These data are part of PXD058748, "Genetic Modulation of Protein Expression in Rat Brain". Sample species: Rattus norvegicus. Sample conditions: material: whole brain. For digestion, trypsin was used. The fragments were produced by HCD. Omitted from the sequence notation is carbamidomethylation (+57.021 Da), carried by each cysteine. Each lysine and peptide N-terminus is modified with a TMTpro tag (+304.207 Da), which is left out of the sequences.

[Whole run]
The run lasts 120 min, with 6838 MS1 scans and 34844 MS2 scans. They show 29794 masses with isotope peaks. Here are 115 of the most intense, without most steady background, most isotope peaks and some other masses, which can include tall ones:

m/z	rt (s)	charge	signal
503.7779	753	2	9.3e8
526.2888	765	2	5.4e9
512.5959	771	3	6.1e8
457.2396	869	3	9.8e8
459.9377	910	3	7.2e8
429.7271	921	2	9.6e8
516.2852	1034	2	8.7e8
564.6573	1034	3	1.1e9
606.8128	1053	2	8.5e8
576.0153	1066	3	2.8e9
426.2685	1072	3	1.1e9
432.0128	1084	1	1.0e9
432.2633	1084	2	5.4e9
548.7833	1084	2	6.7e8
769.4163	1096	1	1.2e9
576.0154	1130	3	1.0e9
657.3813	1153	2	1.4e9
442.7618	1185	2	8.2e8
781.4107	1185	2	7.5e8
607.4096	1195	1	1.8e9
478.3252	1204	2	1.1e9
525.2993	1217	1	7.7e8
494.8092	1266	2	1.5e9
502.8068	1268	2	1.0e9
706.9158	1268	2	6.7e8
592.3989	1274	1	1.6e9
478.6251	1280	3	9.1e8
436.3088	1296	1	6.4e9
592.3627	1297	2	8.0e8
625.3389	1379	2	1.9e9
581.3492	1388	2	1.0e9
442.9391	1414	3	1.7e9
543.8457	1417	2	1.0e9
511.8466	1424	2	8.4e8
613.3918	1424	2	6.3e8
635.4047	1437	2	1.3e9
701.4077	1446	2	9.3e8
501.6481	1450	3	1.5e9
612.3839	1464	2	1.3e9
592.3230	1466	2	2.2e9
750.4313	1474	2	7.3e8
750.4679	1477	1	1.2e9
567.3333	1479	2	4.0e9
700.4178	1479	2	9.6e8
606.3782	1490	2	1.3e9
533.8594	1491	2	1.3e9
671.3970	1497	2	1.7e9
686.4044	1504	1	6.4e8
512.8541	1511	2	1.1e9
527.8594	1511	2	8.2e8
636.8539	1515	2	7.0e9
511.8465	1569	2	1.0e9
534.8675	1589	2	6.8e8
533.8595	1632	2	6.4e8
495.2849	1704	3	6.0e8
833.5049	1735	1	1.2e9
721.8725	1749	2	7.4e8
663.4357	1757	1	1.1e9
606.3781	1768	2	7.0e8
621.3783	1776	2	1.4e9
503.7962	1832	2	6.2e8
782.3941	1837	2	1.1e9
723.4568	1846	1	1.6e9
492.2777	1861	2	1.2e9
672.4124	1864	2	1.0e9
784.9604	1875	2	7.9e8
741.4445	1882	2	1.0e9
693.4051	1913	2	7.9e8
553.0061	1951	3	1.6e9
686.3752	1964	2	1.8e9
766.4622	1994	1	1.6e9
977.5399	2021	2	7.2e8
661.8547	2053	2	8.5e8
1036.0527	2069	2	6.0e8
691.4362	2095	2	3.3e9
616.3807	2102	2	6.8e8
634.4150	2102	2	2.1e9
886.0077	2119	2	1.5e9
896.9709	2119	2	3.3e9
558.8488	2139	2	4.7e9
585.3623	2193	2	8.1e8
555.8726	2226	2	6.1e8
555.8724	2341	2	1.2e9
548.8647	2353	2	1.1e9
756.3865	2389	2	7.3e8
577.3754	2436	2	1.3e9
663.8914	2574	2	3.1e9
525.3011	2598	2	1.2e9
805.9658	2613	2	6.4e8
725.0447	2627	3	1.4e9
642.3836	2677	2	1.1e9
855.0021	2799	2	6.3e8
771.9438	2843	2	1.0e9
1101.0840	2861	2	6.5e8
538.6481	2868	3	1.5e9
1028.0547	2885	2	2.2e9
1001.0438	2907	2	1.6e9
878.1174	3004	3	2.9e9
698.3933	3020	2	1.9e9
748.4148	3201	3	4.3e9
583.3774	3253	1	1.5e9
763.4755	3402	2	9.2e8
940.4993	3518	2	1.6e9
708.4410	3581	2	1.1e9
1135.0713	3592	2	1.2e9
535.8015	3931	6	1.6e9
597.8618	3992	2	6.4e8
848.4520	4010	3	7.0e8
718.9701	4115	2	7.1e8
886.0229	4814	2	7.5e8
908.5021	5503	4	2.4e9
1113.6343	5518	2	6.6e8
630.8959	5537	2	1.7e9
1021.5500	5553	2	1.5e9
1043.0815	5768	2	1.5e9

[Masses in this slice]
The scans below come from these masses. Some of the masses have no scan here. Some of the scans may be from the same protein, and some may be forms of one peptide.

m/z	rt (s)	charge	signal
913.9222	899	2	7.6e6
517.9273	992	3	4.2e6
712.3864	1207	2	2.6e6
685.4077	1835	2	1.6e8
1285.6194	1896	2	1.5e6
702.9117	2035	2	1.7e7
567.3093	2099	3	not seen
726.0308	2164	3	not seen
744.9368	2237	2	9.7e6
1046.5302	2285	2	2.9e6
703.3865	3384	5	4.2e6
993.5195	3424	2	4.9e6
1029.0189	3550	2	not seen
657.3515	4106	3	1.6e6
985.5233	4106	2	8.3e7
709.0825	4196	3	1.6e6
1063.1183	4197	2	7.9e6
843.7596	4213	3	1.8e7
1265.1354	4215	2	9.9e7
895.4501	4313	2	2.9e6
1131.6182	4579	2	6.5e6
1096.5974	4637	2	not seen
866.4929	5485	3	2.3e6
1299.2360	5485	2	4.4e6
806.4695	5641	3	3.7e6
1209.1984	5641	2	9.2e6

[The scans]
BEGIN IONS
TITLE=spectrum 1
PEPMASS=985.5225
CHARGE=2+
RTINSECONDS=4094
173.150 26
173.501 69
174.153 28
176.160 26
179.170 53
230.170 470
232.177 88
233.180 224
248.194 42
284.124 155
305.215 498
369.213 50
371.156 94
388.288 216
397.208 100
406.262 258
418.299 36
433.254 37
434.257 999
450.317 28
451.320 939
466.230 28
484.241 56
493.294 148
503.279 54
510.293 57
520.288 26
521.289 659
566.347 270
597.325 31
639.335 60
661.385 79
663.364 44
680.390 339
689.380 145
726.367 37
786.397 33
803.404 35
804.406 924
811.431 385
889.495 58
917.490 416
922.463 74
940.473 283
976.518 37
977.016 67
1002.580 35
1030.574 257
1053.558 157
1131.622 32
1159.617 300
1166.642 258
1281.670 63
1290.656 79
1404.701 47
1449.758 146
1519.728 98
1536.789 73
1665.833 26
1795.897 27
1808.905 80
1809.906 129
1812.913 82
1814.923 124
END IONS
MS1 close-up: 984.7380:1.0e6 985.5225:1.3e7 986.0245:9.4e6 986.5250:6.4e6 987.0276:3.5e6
Plausible peptides:
- ESPADLLEMNDK: 0.99
Assignments: 284.124 = int PAD; 305.215 = tag ion; 371.156 = int SPAD; 397.208 = int PADL; 406.262 = a1; 434.257 = b1; 451.320 = y1; 493.294 = a2; 503.279 = b2-H2O; 510.293 = int PADLL; 521.289 = b2; 566.347 = y2; 639.335 = int PADLLE; 661.385 = a4; 663.364 = y3-NH3; 680.390 = y3; 689.380 = b4; 786.397 = b5-H2O; 804.406 = b5; 811.431 = y4; 889.495 = a6; 917.490 = b6; 922.463 = y5-H2O; 940.473 = y5; 976.518 = prec-H2O^2+; 977.016 = prec-NH3^2+; 1002.580 = a7; 1030.574 = b7; 1053.558 = y6; 1131.622 = a8; 1159.617 = b8; 1166.642 = y7; 1281.670 = y8; 1290.656 = b9; 1404.701 = b10; 1449.758 = y10; 1519.728 = b11; 1536.789 = y11

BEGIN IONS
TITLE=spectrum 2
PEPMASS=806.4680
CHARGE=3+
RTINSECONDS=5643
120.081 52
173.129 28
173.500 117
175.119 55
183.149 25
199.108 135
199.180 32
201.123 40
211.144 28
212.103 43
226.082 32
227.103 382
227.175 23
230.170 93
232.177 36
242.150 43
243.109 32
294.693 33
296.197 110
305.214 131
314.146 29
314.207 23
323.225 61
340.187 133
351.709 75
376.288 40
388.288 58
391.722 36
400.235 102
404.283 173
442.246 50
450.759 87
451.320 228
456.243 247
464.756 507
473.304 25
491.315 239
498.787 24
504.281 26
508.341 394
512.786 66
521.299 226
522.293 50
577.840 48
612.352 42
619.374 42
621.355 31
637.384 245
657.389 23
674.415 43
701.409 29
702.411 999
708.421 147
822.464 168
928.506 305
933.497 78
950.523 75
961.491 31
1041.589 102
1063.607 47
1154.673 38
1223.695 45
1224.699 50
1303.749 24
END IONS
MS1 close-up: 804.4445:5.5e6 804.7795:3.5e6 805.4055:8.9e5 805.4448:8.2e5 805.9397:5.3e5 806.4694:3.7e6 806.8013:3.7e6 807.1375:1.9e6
Plausible peptides:
- VSPNPELLSLLQNAEGK: 0.99
Assignments: 173.129 = int LS-CO; 199.108 = int PE-CO; 199.180 = int LL-CO; 201.123 = int LS; 212.103 = int PN; 227.103 = int PE; 227.175 = int LL; 242.150 = int LQ; 243.109 = int QN; 296.197 = int LLS-H2O; 305.214 = tag ion; 314.146 = int QNA; 314.207 = int LLS; 340.187 = int PEL; 376.288 = a1; 404.283 = b1; 451.320 = y1; 473.304 = b2-H2O; 491.315 = b2; 508.341 = y2; 619.374 = y3-H2O; 637.384 = y3; 674.415 = a4; 702.411 = b4; 708.421 = y4; 822.464 = y5; 928.506 = b6; 933.497 = y6-NH3; 950.523 = y6; 1041.589 = b7; 1063.607 = y7; 1154.673 = b8; 1223.695 = b9-H2O; 1224.699 = b9-H2O isotope

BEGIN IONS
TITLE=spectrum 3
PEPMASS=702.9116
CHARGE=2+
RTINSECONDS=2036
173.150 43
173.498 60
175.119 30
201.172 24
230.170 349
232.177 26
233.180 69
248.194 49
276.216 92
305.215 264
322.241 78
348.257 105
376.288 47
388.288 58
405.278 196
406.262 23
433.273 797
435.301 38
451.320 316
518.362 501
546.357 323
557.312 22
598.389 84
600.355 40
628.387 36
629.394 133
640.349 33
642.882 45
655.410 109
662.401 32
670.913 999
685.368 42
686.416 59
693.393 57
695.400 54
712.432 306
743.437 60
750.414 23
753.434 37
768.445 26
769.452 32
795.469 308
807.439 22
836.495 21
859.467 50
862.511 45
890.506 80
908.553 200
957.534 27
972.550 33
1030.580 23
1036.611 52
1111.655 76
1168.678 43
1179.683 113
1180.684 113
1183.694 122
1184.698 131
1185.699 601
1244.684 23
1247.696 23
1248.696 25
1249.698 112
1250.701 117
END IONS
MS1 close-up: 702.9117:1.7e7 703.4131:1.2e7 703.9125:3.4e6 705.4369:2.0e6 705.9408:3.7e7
Plausible peptides:
- QIM[Oxidation]GGFK: 0.99
Assignments: 305.215 = tag ion; 405.278 = a1; 433.273 = b1; 451.320 = y1; 518.362 = a2; 546.357 = b2; 598.389 = y2; 629.394 = b3-CH4SO; 655.410 = y3; 670.913 = prec-CH4SO^2+; 686.416 = b4-CH4SO; 693.393 = b3; 695.400 = y4-NH3; 712.432 = y4; 743.437 = b5-CH4SO; 750.414 = b4; 795.469 = y5-CH4SO; 807.439 = b5; 859.467 = y5; 890.506 = b6-CH4SO; 908.553 = y6-CH4SO; 972.550 = y6

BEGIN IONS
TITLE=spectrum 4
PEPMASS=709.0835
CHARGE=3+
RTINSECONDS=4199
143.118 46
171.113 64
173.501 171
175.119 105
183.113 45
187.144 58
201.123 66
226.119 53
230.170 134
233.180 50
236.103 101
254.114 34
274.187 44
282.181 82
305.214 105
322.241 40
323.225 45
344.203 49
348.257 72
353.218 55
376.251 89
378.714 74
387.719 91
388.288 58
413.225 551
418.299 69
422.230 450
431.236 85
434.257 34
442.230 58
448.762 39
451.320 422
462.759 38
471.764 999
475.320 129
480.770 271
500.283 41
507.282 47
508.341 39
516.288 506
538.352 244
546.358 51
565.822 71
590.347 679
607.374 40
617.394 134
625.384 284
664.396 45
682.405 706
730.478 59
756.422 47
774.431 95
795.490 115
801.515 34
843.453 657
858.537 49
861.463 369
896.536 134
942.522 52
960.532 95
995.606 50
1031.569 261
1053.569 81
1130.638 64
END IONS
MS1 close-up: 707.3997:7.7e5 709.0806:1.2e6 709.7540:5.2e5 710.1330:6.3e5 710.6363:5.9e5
Plausible peptides:
- AVDPSSVAVVTLGSSK: 0.99
Assignments: 143.118 = int VA-CO; 171.113 = int VA; 183.113 = int VT-H2O; 201.123 = int VT; 305.214 = tag ion; 348.257 = a1; 376.251 = b1; 442.230 = int PSSVA; 451.320 = y1; 475.320 = b2; 538.352 = y2; 590.347 = b3; 607.374 = y3-H2O; 625.384 = y3; 664.396 = y4-H2O; 682.405 = y4; 756.422 = b5-H2O; 774.431 = b5; 795.490 = y5; 843.453 = b6-H2O; 861.463 = b6; 896.536 = y6; 942.522 = b7-H2O; 960.532 = b7; 995.606 = y7; 1031.569 = b8; 1130.638 = b9

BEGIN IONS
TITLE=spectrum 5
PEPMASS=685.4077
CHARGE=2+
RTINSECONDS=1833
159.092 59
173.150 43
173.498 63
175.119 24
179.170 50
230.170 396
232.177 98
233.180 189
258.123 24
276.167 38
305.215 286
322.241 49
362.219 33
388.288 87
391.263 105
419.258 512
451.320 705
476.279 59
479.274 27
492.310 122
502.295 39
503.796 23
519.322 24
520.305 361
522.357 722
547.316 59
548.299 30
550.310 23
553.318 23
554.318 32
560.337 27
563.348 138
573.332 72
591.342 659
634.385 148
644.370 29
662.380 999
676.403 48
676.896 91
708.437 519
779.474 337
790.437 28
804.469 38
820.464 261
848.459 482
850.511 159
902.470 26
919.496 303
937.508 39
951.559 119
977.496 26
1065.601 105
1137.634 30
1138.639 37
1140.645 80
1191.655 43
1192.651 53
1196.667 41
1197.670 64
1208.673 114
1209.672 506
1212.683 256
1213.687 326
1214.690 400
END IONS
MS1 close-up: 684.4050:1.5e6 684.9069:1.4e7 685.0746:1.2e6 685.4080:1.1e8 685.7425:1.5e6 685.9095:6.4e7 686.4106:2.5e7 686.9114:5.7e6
Plausible peptides:
- NTAAWAK: 0.99
Assignments: 159.092 = Imm-W; 258.123 = int AW; 305.215 = tag ion; 391.263 = a1; 419.258 = b1; 451.320 = y1; 476.279 = y6^2+; 492.310 = a2; 502.295 = b2-H2O; 520.305 = b2; 522.357 = y2; 563.348 = a3; 573.332 = b3-H2O; 591.342 = b3; 634.385 = a4; 644.370 = b4-H2O; 662.380 = b4; 676.403 = prec-H2O^2+; 676.896 = prec-NH3^2+; 708.437 = y3; 779.474 = y4; 820.464 = a5; 848.459 = b5; 850.511 = y5; 902.470 = b6-NH3; 919.496 = b6; 951.559 = y6

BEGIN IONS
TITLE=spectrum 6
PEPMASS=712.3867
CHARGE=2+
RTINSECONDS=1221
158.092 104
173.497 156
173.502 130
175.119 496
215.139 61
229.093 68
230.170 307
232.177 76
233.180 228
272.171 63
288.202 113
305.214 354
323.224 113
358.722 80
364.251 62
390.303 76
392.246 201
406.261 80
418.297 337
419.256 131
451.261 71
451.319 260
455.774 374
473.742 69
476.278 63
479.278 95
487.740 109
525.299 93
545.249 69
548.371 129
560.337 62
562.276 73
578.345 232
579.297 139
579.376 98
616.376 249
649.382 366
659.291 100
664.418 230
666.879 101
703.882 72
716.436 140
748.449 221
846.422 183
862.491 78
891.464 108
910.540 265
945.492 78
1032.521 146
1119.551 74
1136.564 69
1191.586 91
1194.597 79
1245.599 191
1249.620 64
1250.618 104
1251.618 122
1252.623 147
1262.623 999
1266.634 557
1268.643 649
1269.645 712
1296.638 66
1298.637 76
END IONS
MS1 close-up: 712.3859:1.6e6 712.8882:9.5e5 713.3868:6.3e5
Plausible peptides:
- SSVAVNNCIR: 0.99
Assignments: 158.092 = y1-NH3; 175.119 = y1; 288.202 = y2; 305.214 = tag ion; 364.251 = a1; 392.246 = b1; 479.278 = b2; 545.249 = y4-NH3; 560.337 = b3-H2O; 562.276 = y4; 578.345 = b3; 649.382 = b4; 659.291 = y5-NH3; 748.449 = b5; 846.422 = y7; 862.491 = b6; 945.492 = y8; 1032.521 = y9; 1136.564 = b8

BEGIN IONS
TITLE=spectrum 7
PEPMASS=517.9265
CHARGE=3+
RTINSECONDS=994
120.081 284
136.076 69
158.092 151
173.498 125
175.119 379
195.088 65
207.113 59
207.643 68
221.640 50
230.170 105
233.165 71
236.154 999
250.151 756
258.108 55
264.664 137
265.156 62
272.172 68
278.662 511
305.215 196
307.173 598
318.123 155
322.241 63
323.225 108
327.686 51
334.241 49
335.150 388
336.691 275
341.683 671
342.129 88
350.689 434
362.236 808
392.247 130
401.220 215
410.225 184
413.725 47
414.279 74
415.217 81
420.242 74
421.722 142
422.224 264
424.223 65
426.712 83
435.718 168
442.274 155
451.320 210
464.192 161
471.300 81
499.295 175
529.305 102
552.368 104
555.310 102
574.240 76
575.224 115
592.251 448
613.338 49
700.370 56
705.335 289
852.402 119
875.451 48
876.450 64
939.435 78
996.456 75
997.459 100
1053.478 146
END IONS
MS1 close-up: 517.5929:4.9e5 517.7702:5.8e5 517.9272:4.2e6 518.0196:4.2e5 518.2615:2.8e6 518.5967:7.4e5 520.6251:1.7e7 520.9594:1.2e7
Plausible peptides:
- GHGGSFIQECR: 0.99
Assignments: 120.081 = Imm-F; 158.092 = y1-NH3; 175.119 = y1; 195.088 = int HG; 250.151 = b2^2+; 258.108 = int QE; 278.662 = b3^2+; 305.215 = tag ion; 307.173 = b4^2+; 318.123 = y2-NH3; 334.241 = a1; 335.150 = y2; 341.683 = b5-H2O^2+; 350.689 = b5^2+; 362.236 = b1; 415.217 = b6-H2O^2+; 424.223 = b6^2+; 464.192 = y3; 471.300 = a2; 499.295 = b2; 574.240 = y4-H2O; 575.224 = y4-NH3; 592.251 = y4; 613.338 = b4; 700.370 = b5; 705.335 = y5; 852.402 = y6; 939.435 = y7; 996.456 = y8; 1053.478 = y9

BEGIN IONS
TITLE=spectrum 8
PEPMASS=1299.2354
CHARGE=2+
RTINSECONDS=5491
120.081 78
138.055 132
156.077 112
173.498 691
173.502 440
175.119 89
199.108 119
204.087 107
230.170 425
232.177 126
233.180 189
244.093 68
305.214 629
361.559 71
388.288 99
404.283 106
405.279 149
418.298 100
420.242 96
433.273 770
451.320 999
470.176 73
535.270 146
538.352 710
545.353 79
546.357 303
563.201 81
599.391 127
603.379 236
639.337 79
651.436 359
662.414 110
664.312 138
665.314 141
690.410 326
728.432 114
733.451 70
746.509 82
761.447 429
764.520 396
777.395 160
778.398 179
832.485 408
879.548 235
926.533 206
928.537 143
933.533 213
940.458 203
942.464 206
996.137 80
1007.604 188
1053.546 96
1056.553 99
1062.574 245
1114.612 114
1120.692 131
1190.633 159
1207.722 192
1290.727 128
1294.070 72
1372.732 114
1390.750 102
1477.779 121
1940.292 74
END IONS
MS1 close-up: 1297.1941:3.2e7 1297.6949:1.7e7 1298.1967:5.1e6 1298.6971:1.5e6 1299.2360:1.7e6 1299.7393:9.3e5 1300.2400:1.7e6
Plausible peptides:
- QLGSAATEQSLSLQDLLSK: 0.99
Assignments: 244.093 = int QD; 305.214 = tag ion; 405.279 = a1; 433.273 = b1; 451.320 = y1; 538.352 = y2; 546.357 = b2; 603.379 = b3; 651.436 = y3; 662.414 = a4; 690.410 = b4; 733.451 = a5; 746.509 = y4-H2O; 761.447 = b5; 764.520 = y4; 832.485 = b6; 879.548 = y5; 933.533 = b7; 1007.604 = y6; 1062.574 = b8; 1120.692 = y7; 1190.633 = b9; 1207.722 = y8; 1290.727 = prec-NH3^2+; 1372.732 = b11-H2O; 1390.750 = b11; 1477.779 = b12

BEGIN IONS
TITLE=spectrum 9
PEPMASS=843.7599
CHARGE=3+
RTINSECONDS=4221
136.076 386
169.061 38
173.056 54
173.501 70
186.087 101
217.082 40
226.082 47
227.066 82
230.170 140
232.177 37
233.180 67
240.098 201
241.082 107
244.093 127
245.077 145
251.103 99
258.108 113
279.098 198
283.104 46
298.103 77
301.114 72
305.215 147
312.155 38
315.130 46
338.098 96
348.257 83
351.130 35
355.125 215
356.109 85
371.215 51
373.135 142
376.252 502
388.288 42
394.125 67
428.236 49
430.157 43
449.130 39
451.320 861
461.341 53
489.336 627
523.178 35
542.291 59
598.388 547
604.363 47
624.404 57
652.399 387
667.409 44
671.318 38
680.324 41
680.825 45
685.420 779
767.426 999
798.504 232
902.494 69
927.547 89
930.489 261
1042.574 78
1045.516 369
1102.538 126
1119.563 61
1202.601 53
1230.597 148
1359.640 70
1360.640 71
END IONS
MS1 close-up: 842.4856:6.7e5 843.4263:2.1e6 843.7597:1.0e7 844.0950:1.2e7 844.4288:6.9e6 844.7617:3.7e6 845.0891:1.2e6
Plausible peptides:
- ALYDYDGQEQDELSFK: 0.99
Assignments: 136.076 = Imm-Y; 173.056 = int DG; 186.087 = int GQ; 217.082 = int DE-CO; 227.066 = int DE-H2O; 240.098 = int QE-H2O; 244.093 = int QD; 245.077 = int DE; 251.103 = int YD-CO; 258.108 = int QE; 279.098 = int YD; 301.114 = int DGQ; 305.215 = tag ion; 315.130 = int GQE; 348.257 = a1; 355.125 = int EQD-H2O; 373.135 = int EQD; 376.252 = b1; 394.125 = int DYD; 430.157 = int DGQE; 451.320 = y1; 461.341 = a2; 489.336 = b2; 598.388 = y2; 624.404 = a3; 652.399 = b3; 667.409 = y3-H2O; 685.420 = y3; 767.426 = b4; 798.504 = y4; 902.494 = a5; 927.547 = y5; 930.489 = b5; 1042.574 = y6; 1045.516 = b6; 1102.538 = b7; 1202.601 = a8; 1230.597 = b8; 1359.640 = b9; 1360.640 = b9 isotope

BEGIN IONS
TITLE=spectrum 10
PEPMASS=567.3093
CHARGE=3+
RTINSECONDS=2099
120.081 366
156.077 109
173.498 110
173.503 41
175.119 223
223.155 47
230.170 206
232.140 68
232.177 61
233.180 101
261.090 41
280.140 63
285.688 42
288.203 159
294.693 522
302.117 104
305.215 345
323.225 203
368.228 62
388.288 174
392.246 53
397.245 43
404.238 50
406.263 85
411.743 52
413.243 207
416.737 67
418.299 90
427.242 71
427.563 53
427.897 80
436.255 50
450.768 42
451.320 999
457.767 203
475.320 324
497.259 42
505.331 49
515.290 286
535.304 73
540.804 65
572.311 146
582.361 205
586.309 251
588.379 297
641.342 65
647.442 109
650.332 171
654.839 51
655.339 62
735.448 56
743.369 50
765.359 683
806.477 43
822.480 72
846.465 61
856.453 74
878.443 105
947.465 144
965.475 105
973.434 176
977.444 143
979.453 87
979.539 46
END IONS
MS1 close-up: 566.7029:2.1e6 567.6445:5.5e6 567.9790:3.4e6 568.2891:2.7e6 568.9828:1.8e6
Plausible peptides:
- TEDDLSFHK: 0.99
Assignments: 120.081 = Imm-F; 294.693 = y2^2+; 305.215 = tag ion; 368.228 = y3^2+; 406.263 = b1; 411.743 = y4^2+; 451.320 = y1; 535.304 = b2; 588.379 = y2; 650.332 = b3; 735.448 = y3; 765.359 = b4; 822.480 = y4; 878.443 = b5; 947.465 = b6-H2O; 965.475 = b6

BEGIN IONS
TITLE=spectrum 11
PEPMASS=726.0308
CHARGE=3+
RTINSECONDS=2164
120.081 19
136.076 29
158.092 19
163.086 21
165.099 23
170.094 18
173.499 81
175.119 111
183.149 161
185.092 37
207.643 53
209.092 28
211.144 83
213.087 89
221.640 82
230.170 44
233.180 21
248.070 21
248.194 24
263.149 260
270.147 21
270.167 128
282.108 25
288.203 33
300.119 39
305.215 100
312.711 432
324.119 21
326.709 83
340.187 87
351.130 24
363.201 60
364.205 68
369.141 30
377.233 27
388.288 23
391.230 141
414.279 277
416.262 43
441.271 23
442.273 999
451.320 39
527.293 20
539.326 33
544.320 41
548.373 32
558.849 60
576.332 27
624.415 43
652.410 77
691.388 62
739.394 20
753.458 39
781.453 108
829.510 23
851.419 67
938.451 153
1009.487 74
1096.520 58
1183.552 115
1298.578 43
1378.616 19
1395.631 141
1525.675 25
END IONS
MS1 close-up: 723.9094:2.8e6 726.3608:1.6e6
Plausible peptides:
- HPLEPDSSASCFQQLR: 0.99
Assignments: 120.081 = Imm-F; 158.092 = y1-NH3; 175.119 = y1; 183.149 = int PL-CO; 185.092 = int PD-CO; 211.144 = int PL; 213.087 = int PD; 221.640 = b1^2+; 248.070 = int SC; 270.167 = b2^2+; 282.108 = int PDS-H2O; 288.203 = y2; 300.119 = int PDS; 305.215 = tag ion; 326.709 = b3^2+; 340.187 = int PLE; 391.230 = b4^2+; 414.279 = a1; 416.262 = y3; 442.273 = b1; 527.293 = y4-NH3; 539.326 = b2; 544.320 = y4; 624.415 = a3; 652.410 = b3; 691.388 = y5; 753.458 = a4; 781.453 = b4; 851.419 = y6; 938.451 = y7; 1009.487 = y8; 1096.520 = y9; 1183.552 = y10; 1298.578 = y11; 1378.616 = y12-NH3; 1395.631 = y12

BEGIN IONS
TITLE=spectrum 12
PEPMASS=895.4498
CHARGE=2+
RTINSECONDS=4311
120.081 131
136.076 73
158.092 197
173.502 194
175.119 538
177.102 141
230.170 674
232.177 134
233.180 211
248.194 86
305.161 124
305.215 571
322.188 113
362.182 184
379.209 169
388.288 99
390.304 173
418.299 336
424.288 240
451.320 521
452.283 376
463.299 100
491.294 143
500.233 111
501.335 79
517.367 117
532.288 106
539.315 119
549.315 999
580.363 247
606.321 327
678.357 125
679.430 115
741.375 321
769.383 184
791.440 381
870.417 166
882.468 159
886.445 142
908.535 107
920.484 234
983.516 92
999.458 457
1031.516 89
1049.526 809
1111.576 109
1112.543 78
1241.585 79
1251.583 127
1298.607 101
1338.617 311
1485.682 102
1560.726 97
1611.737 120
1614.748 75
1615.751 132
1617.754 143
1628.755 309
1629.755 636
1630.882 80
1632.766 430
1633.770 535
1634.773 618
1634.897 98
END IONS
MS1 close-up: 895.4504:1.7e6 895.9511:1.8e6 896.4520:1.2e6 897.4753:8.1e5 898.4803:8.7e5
Plausible peptides:
- FSSDEELEGLGFR: 0.99
Assignments: 120.081 = Imm-F; 158.092 = y1-NH3; 175.119 = y1; 305.161 = y2-NH3; 305.215 = tag ion; 322.188 = y2; 362.182 = y3-NH3; 379.209 = y3; 424.288 = a1; 452.283 = b1; 532.288 = y5-NH3; 539.315 = b2; 549.315 = y5; 678.357 = y6; 741.375 = b4; 791.440 = y7; 870.417 = b5; 886.445 = prec-H2O^2+; 920.484 = y8; 999.458 = b6; 1031.516 = y9-H2O; 1049.526 = y9; 1112.543 = b7; 1241.585 = b8; 1251.583 = y11; 1298.607 = b9; 1338.617 = y12
Probably co-isolated: WDYLTQVEK (2+), giving 451.320 = y1; 580.363 = y2; 606.321 = b2; 679.430 = y3; 769.383 = b3; 882.468 = b4; 908.535 = y5; 983.516 = b5; 1111.576 = b6

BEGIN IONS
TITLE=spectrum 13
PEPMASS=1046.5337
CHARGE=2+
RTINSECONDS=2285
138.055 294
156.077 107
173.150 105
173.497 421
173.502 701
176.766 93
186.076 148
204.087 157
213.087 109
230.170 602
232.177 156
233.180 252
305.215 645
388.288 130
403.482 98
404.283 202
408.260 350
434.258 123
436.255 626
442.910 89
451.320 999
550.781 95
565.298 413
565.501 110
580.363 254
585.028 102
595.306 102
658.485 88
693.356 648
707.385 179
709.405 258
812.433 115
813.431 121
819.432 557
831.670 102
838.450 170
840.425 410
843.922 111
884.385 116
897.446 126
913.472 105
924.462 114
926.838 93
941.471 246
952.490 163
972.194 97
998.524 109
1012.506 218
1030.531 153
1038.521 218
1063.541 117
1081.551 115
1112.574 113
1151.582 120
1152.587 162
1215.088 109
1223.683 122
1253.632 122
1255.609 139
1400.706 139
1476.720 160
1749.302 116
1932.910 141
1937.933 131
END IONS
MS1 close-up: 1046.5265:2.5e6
Plausible peptides:
- MEQFTAQNEEEK: 0.99
Assignments: 305.215 = tag ion; 408.260 = a1; 436.255 = b1; 451.320 = y1; 565.298 = b2; 580.363 = y2; 693.356 = b3; 709.405 = y3; 812.433 = a4; 813.431 = a4 isotope; 838.450 = y4; 840.425 = b4; 913.472 = a5; 941.471 = b5; 952.490 = y5; 1012.506 = b6; 1151.582 = y7; 1152.587 = y7 isotope

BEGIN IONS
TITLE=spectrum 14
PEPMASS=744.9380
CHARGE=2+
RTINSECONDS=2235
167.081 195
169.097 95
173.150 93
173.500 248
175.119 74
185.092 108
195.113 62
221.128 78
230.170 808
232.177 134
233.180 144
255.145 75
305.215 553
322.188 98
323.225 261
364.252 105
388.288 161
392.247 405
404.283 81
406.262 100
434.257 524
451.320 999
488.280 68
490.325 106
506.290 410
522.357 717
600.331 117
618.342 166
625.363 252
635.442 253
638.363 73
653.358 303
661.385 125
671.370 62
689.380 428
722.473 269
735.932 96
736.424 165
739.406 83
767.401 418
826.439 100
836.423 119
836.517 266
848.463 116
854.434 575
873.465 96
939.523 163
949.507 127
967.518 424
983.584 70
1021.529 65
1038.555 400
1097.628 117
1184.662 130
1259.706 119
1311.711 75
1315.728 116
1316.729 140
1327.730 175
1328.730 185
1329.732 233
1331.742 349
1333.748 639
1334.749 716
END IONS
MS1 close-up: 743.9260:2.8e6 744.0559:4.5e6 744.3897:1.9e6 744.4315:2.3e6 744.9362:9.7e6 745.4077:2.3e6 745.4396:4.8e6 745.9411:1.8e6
Plausible peptides:
- SNFNSLAK: 0.99
Assignments: 305.215 = tag ion; 364.252 = a1; 392.247 = b1; 451.320 = y1; 488.280 = b2-H2O; 506.290 = b2; 522.357 = y2; 625.363 = a3; 635.442 = y3; 653.358 = b3; 722.473 = y4; 735.932 = prec-H2O^2+; 736.424 = prec-NH3^2+; 739.406 = a4; 767.401 = b4; 826.439 = a5; 836.423 = b5-H2O; 836.517 = y5; 854.434 = b5; 939.523 = a6; 949.507 = b6-H2O; 967.518 = b6; 983.584 = y6; 1021.529 = b7-NH3; 1038.555 = b7; 1097.628 = y7

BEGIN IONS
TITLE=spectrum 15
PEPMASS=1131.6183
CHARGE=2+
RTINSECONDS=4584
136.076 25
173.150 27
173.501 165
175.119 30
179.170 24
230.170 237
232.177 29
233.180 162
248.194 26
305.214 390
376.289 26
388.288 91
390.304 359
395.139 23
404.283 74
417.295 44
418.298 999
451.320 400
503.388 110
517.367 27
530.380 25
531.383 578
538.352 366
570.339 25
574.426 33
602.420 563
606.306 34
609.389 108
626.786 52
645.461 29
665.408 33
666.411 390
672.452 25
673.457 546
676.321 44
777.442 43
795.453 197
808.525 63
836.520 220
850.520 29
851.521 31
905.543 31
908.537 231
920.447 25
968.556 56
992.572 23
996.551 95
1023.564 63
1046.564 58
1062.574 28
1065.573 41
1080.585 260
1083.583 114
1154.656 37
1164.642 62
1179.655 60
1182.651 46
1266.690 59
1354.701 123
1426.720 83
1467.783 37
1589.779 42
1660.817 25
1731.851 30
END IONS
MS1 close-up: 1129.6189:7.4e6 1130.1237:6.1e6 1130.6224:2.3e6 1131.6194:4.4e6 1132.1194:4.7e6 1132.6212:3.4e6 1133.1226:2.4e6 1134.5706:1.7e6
Plausible peptides:
- LIAAYCSVGDIEGASK: 0.99
Assignments: 136.076 = Imm-Y; 305.214 = tag ion; 390.304 = a1; 395.139 = int AYC; 418.298 = b1; 451.320 = y1; 503.388 = a2; 531.383 = b2; 538.352 = y2; 574.426 = a3; 602.420 = b3; 609.389 = y3; 645.461 = a4; 666.411 = y4; 673.457 = b4; 777.442 = y5-H2O; 795.453 = y5; 808.525 = a5; 836.520 = b5; 908.537 = y6; 968.556 = a6; 996.551 = b6; 1023.564 = y7; 1062.574 = y8-H2O; 1065.573 = b7-H2O; 1080.585 = y8; 1083.583 = b7; 1154.656 = a8; 1164.642 = b8-H2O; 1179.655 = y9; 1182.651 = b8; 1266.690 = y10; 1354.701 = b10; 1426.720 = y11; 1467.783 = b11; 1589.779 = y12; 1660.817 = y13; 1731.851 = y14

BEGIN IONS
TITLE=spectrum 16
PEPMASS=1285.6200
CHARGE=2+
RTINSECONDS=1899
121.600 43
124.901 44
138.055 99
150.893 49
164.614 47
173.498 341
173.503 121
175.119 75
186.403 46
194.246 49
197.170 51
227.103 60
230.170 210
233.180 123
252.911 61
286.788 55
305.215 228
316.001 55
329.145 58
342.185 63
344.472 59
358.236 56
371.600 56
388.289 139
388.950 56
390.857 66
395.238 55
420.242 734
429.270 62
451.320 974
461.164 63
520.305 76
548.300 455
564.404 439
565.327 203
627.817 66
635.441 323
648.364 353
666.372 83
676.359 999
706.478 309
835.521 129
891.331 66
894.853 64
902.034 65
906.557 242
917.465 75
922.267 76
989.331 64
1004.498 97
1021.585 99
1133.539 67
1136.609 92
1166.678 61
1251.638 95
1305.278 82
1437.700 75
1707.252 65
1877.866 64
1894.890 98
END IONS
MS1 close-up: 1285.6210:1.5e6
Plausible peptides:
- DQQPSGSEGEDDDAEAALK: 0.99
Assignments: 305.215 = tag ion; 329.145 = int PSGS; 420.242 = b1; 451.320 = y1; 520.305 = a2; 548.300 = b2; 564.404 = y2; 635.441 = y3; 648.364 = a3; 676.359 = b3; 706.478 = y4; 835.521 = y5; 906.557 = y6; 917.465 = b6; 1004.498 = b7; 1021.585 = y7; 1133.539 = b8; 1136.609 = y8; 1251.638 = y9; 1437.700 = y11; 1877.866 = y16-NH3; 1894.890 = y16

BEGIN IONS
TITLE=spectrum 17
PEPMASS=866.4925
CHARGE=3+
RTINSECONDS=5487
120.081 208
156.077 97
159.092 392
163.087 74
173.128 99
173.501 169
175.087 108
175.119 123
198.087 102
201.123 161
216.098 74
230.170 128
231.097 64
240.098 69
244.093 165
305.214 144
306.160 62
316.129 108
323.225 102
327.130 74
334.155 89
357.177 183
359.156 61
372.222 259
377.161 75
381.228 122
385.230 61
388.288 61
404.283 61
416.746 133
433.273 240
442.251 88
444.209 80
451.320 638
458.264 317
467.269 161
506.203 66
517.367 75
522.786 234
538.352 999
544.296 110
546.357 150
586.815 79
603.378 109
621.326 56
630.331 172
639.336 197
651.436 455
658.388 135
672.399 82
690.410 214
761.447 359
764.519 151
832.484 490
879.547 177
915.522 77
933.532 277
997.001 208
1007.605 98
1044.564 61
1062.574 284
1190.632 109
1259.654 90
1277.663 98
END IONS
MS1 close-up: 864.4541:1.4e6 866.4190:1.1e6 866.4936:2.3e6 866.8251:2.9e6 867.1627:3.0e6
Same neutral mass as scan 8, at another charge and at about the same time. Recurring here: that scan's b8, b9, y1, y2, y3, y4, y5 and y6.
Plausible peptides:
- QLGSAATEQSLSLQDLLSK: 0.99
Assignments: 173.128 = int SL-CO; 198.087 = int QS-H2O; 201.123 = int SL; 216.098 = int QS; 231.097 = int TE; 244.093 = int QD; 305.214 = tag ion; 357.177 = int LQD; 359.156 = int TEQ; 433.273 = b1; 444.209 = int SLQD; 451.320 = y1; 538.352 = y2; 546.357 = b2; 603.378 = b3; 651.436 = y3; 672.399 = b4-H2O; 690.410 = b4; 761.447 = b5; 764.519 = y4; 832.484 = b6; 879.547 = y5; 915.522 = b7-H2O; 933.532 = b7; 1007.605 = y6; 1044.564 = b8-H2O; 1062.574 = b8; 1190.632 = b9; 1259.654 = b10-H2O; 1277.663 = b10

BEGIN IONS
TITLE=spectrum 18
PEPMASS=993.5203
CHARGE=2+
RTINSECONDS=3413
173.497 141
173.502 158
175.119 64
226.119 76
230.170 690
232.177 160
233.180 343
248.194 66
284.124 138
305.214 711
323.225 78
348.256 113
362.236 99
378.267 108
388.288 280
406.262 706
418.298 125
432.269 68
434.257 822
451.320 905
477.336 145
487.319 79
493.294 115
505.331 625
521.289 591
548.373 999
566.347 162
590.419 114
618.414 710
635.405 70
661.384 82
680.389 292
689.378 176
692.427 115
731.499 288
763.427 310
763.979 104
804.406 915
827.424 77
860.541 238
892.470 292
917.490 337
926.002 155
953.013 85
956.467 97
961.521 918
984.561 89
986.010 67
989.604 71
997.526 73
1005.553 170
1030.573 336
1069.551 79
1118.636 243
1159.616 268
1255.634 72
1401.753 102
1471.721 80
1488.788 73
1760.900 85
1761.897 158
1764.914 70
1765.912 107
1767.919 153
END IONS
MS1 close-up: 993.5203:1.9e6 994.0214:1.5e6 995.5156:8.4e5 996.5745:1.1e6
Compared with scan 1, the neutral mass is about 16.00 Da heavier. The peaks in common include that scan's b4, b5, b6, b7, b8, y1, y2 and y3. Moved by the same mass: that scan's y4 to 827.424, y5 to 956.467, y6 to 1069.551.
Plausible peptides:
- ESPADLLEM[Oxidation]NDK: 0.99
Assignments: 284.124 = int PAD; 305.214 = tag ion; 406.262 = a1; 434.257 = b1; 451.320 = y1; 493.294 = a2; 521.289 = b2; 566.347 = y2; 661.384 = a4; 680.389 = y3; 689.378 = b4; 763.427 = y4-CH4SO; 804.406 = b5; 827.424 = y4; 892.470 = y5-CH4SO; 917.490 = b6; 956.467 = y5; 961.521 = prec-CH4SO^2+; 1005.553 = y6-CH4SO; 1030.573 = b7; 1069.551 = y6; 1118.636 = y7-CH4SO; 1159.616 = b8; 1401.753 = y10-CH4SO; 1471.721 = b11-CH4SO; 1488.788 = y11-CH4SO

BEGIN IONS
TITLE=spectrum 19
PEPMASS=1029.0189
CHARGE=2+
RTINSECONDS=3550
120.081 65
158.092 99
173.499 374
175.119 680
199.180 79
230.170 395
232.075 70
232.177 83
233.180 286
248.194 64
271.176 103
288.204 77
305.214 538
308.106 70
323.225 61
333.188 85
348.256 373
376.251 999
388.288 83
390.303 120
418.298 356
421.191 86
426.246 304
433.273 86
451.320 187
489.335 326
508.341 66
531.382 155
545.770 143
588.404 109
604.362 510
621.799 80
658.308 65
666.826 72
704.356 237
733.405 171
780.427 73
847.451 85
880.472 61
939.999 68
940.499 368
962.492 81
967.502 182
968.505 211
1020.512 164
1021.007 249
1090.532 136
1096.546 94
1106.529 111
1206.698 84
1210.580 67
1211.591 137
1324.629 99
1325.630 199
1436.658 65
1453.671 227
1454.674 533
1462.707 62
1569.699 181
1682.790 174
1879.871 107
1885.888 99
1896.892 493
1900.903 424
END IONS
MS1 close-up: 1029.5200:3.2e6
Plausible peptides:
- AIDENNESTACFLIR: 0.99
Assignments: 120.081 = Imm-F; 158.092 = y1-NH3; 175.119 = y1; 271.176 = y2-NH3; 288.204 = y2; 305.214 = tag ion; 348.256 = a1; 376.251 = b1; 421.191 = int CFL; 489.335 = b2; 604.362 = b3; 733.405 = b4; 847.451 = b5; 880.472 = y7; 967.502 = y8; 968.505 = y8 isotope; 1020.512 = prec-NH3^2+; 1021.007 = prec-NH3^2+ isotope; 1090.532 = b7; 1096.546 = y9; 1210.580 = y10; 1324.629 = y11; 1436.658 = y12-NH3; 1453.671 = y12

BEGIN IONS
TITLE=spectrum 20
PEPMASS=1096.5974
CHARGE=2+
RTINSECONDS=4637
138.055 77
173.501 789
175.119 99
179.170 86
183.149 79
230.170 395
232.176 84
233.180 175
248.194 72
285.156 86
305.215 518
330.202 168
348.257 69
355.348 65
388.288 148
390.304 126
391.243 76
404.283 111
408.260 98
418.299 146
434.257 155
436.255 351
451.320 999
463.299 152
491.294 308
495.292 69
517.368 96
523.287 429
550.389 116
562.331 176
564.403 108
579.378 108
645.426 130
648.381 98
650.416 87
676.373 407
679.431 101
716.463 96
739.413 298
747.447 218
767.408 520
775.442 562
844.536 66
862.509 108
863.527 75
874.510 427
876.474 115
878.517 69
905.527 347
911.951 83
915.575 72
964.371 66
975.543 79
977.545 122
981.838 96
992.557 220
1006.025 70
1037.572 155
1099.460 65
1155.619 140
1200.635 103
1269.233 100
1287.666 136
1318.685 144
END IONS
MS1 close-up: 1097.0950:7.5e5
Plausible peptides:
- WANVVYYSPEEVK: 0.99
Assignments: 285.156 = int ANV; 305.215 = tag ion; 451.320 = y1; 463.299 = a1; 491.294 = b1; 550.389 = y2; 562.331 = b2; 648.381 = a3; 676.373 = b3; 679.431 = y3; 747.447 = a4; 775.442 = b4; 874.510 = b5; 905.527 = y5; 992.557 = y6; 1037.572 = b6; 1155.619 = y7; 1200.635 = b7; 1287.666 = b8; 1318.685 = y8

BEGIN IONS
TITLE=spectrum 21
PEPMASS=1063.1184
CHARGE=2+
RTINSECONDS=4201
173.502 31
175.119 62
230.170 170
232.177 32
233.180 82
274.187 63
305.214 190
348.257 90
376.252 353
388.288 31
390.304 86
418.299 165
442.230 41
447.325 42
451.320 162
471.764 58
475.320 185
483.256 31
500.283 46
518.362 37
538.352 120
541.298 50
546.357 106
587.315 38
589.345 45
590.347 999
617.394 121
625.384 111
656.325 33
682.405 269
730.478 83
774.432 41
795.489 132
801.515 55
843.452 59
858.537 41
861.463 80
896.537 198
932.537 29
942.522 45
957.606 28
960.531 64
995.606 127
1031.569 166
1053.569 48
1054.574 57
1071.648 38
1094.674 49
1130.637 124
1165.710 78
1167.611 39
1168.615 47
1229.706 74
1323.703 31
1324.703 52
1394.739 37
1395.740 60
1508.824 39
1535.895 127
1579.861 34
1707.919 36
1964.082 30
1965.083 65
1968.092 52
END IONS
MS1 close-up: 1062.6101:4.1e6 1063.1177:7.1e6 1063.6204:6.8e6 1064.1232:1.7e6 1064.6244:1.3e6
The same neutral mass as scan 4, in a different charge state and at about the same time. Shared peaks include that scan's b9, y1, y2, y3, y4, y5, y6 and y7.
Plausible peptides:
- AVDPSSVAVVTLGSSK: 0.99
Assignments: 305.214 = tag ion; 348.257 = a1; 376.252 = b1; 442.230 = int PSSVA; 447.325 = a2; 451.320 = y1; 475.320 = b2; 538.352 = y2; 541.298 = int PSSVAV; 590.347 = b3; 625.384 = y3; 682.405 = y4; 774.432 = b5; 795.489 = y5; 843.452 = b6-H2O; 861.463 = b6; 896.537 = y6; 932.537 = a7; 942.522 = b7-H2O; 960.531 = b7; 995.606 = y7; 1031.569 = b8; 1094.674 = y8; 1130.637 = b9; 1165.710 = y9; 1229.706 = b10; 1535.895 = y13

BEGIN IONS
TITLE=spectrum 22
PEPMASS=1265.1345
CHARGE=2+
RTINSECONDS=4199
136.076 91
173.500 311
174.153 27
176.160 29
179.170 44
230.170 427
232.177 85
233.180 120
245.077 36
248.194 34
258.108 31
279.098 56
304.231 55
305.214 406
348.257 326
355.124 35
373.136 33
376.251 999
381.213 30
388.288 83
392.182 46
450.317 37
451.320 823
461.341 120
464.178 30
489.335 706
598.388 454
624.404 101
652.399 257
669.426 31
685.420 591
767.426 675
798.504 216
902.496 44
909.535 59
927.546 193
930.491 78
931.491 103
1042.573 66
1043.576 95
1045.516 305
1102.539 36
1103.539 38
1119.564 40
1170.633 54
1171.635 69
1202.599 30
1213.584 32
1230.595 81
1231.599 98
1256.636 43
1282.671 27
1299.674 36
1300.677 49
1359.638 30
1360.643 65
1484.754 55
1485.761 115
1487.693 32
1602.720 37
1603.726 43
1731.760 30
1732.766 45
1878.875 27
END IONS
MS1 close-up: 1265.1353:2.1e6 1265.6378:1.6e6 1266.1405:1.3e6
Same neutral mass as scan 9, at another charge and at about the same time. Recurring here: that scan's b8, b9, y1, y2, y3, y4, y5 and y6.
Plausible peptides:
- ALYDYDGQEQDELSFK: 0.99
Assignments: 136.076 = Imm-Y; 245.077 = int DE; 258.108 = int QE; 279.098 = int YD; 305.214 = tag ion; 348.257 = a1; 355.124 = int EQD-H2O; 373.136 = int EQD; 376.251 = b1; 392.182 = int LYD; 451.320 = y1; 461.341 = a2; 464.178 = int YDGQ; 489.335 = b2; 598.388 = y2; 624.404 = a3; 652.399 = b3; 685.420 = y3; 767.426 = b4; 798.504 = y4; 902.496 = a5; 909.535 = y5-H2O; 927.546 = y5; 930.491 = b5; 1042.573 = y6; 1045.516 = b6; 1102.539 = b7; 1103.539 = b7 isotope; 1170.633 = y7; 1171.635 = y7 isotope; 1202.599 = a8; 1230.595 = b8; 1231.599 = b8 isotope; 1299.674 = y8; 1300.677 = y8 isotope; 1359.638 = b9; 1484.754 = y10; 1487.693 = b10; 1602.720 = b11; 1603.726 = b11 isotope; 1731.760 = b12; 1732.766 = b12 isotope

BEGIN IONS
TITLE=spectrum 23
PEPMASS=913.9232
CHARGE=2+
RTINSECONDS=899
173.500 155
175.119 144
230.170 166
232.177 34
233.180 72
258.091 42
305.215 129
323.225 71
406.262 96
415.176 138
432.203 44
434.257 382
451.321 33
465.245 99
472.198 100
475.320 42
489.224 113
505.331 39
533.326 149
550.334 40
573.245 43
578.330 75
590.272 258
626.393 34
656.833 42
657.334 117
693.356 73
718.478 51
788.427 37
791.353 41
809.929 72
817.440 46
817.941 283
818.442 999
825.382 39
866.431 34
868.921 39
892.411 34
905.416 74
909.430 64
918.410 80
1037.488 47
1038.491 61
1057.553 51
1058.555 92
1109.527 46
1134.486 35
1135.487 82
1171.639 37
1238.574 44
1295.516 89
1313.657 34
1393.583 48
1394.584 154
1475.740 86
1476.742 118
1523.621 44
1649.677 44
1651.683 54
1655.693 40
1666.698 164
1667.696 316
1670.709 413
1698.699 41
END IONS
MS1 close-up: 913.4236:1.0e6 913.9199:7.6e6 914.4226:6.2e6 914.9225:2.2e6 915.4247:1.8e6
Plausible peptides:
- EVCSEQAETGPCR: 0.99
Assignments: 175.119 = y1; 305.215 = tag ion; 406.262 = a1; 415.176 = y3-NH3; 432.203 = y3; 434.257 = b1; 472.198 = y4-NH3; 489.224 = y4; 505.331 = a2; 533.326 = b2; 573.245 = y5-NH3; 590.272 = y5; 693.356 = b3; 909.430 = b5; 918.410 = y8; 1037.488 = b6; 1038.491 = b6 isotope; 1134.486 = y10; 1393.583 = y12

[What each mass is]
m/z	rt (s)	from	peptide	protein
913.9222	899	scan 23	EVCSEQAETGPCR	App
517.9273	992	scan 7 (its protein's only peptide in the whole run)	GHGGSFIQECR	Prickle2 (rests on one peptide)
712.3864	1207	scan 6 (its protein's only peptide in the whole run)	SSVAVNNCIR	Apbb1 (rests on one peptide)
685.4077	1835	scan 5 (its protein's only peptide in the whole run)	NTAAWAK	Signal recognition particle receptor subunit beta (Q7TP24) (rests on one peptide)
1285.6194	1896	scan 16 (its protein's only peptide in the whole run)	DQQPSGSEGEDDDAEAALK	THUMP domain containing 1 (A0ABK0LET2) (rests on one peptide)
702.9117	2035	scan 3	QIM[Oxidation]GGFK	Pacsin1
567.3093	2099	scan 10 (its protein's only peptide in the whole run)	TEDDLSFHK	Fyn (rests on one peptide)
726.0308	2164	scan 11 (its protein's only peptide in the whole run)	HPLEPDSSASCFQQLR	Slco3a1 (rests on one peptide)
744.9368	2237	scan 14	SNFNSLAK	Abhd11
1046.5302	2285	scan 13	MEQFTAQNEEEK	Synpo2
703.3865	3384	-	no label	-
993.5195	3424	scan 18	ESPADLLEM[Oxidation]NDK	Rtn3
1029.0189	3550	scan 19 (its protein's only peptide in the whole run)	AIDENNESTACFLIR	Ankfy1 (rests on one peptide)
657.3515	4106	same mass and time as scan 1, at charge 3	ESPADLLEMNDK	Rtn3
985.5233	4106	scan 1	ESPADLLEMNDK	Rtn3
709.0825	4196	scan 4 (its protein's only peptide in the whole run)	AVDPSSVAVVTLGSSK	Nup210 (rests on one peptide)
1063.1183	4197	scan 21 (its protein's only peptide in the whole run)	AVDPSSVAVVTLGSSK	Nup210 (rests on one peptide)
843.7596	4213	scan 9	ALYDYDGQEQDELSFK	Pacsin1
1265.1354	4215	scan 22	ALYDYDGQEQDELSFK	Pacsin1
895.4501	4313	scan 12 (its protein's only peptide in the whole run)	FSSDEELEGLGFR	Neto2 (rests on one peptide)
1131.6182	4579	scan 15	LIAAYCSVGDIEGASK	Lrpprc
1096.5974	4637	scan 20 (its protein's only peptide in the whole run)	WANVVYYSPEEVK	Pon2 (rests on one peptide)
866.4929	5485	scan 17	QLGSAATEQSLSLQDLLSK	Kndc1
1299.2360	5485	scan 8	QLGSAATEQSLSLQDLLSK	Kndc1
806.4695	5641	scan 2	VSPNPELLSLLQNAEGK	Synpo2
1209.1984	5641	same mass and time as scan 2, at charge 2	VSPNPELLSLLQNAEGK	Synpo2

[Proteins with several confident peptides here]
- Scans 2 and 13: 2 peptides of Synaptopodin-2 (Synpo2, D4A702). These scans cover residues 498-509 and 699-715 of its 1262 residues.
- Scans 3, 9 and 22: 2 peptides of Protein kinase C and casein kinase substrate in neurons protein 1 (Pacsin1, Q9Z0W5). These scans cover residues 121-127 and 389-404 of its 441 residues.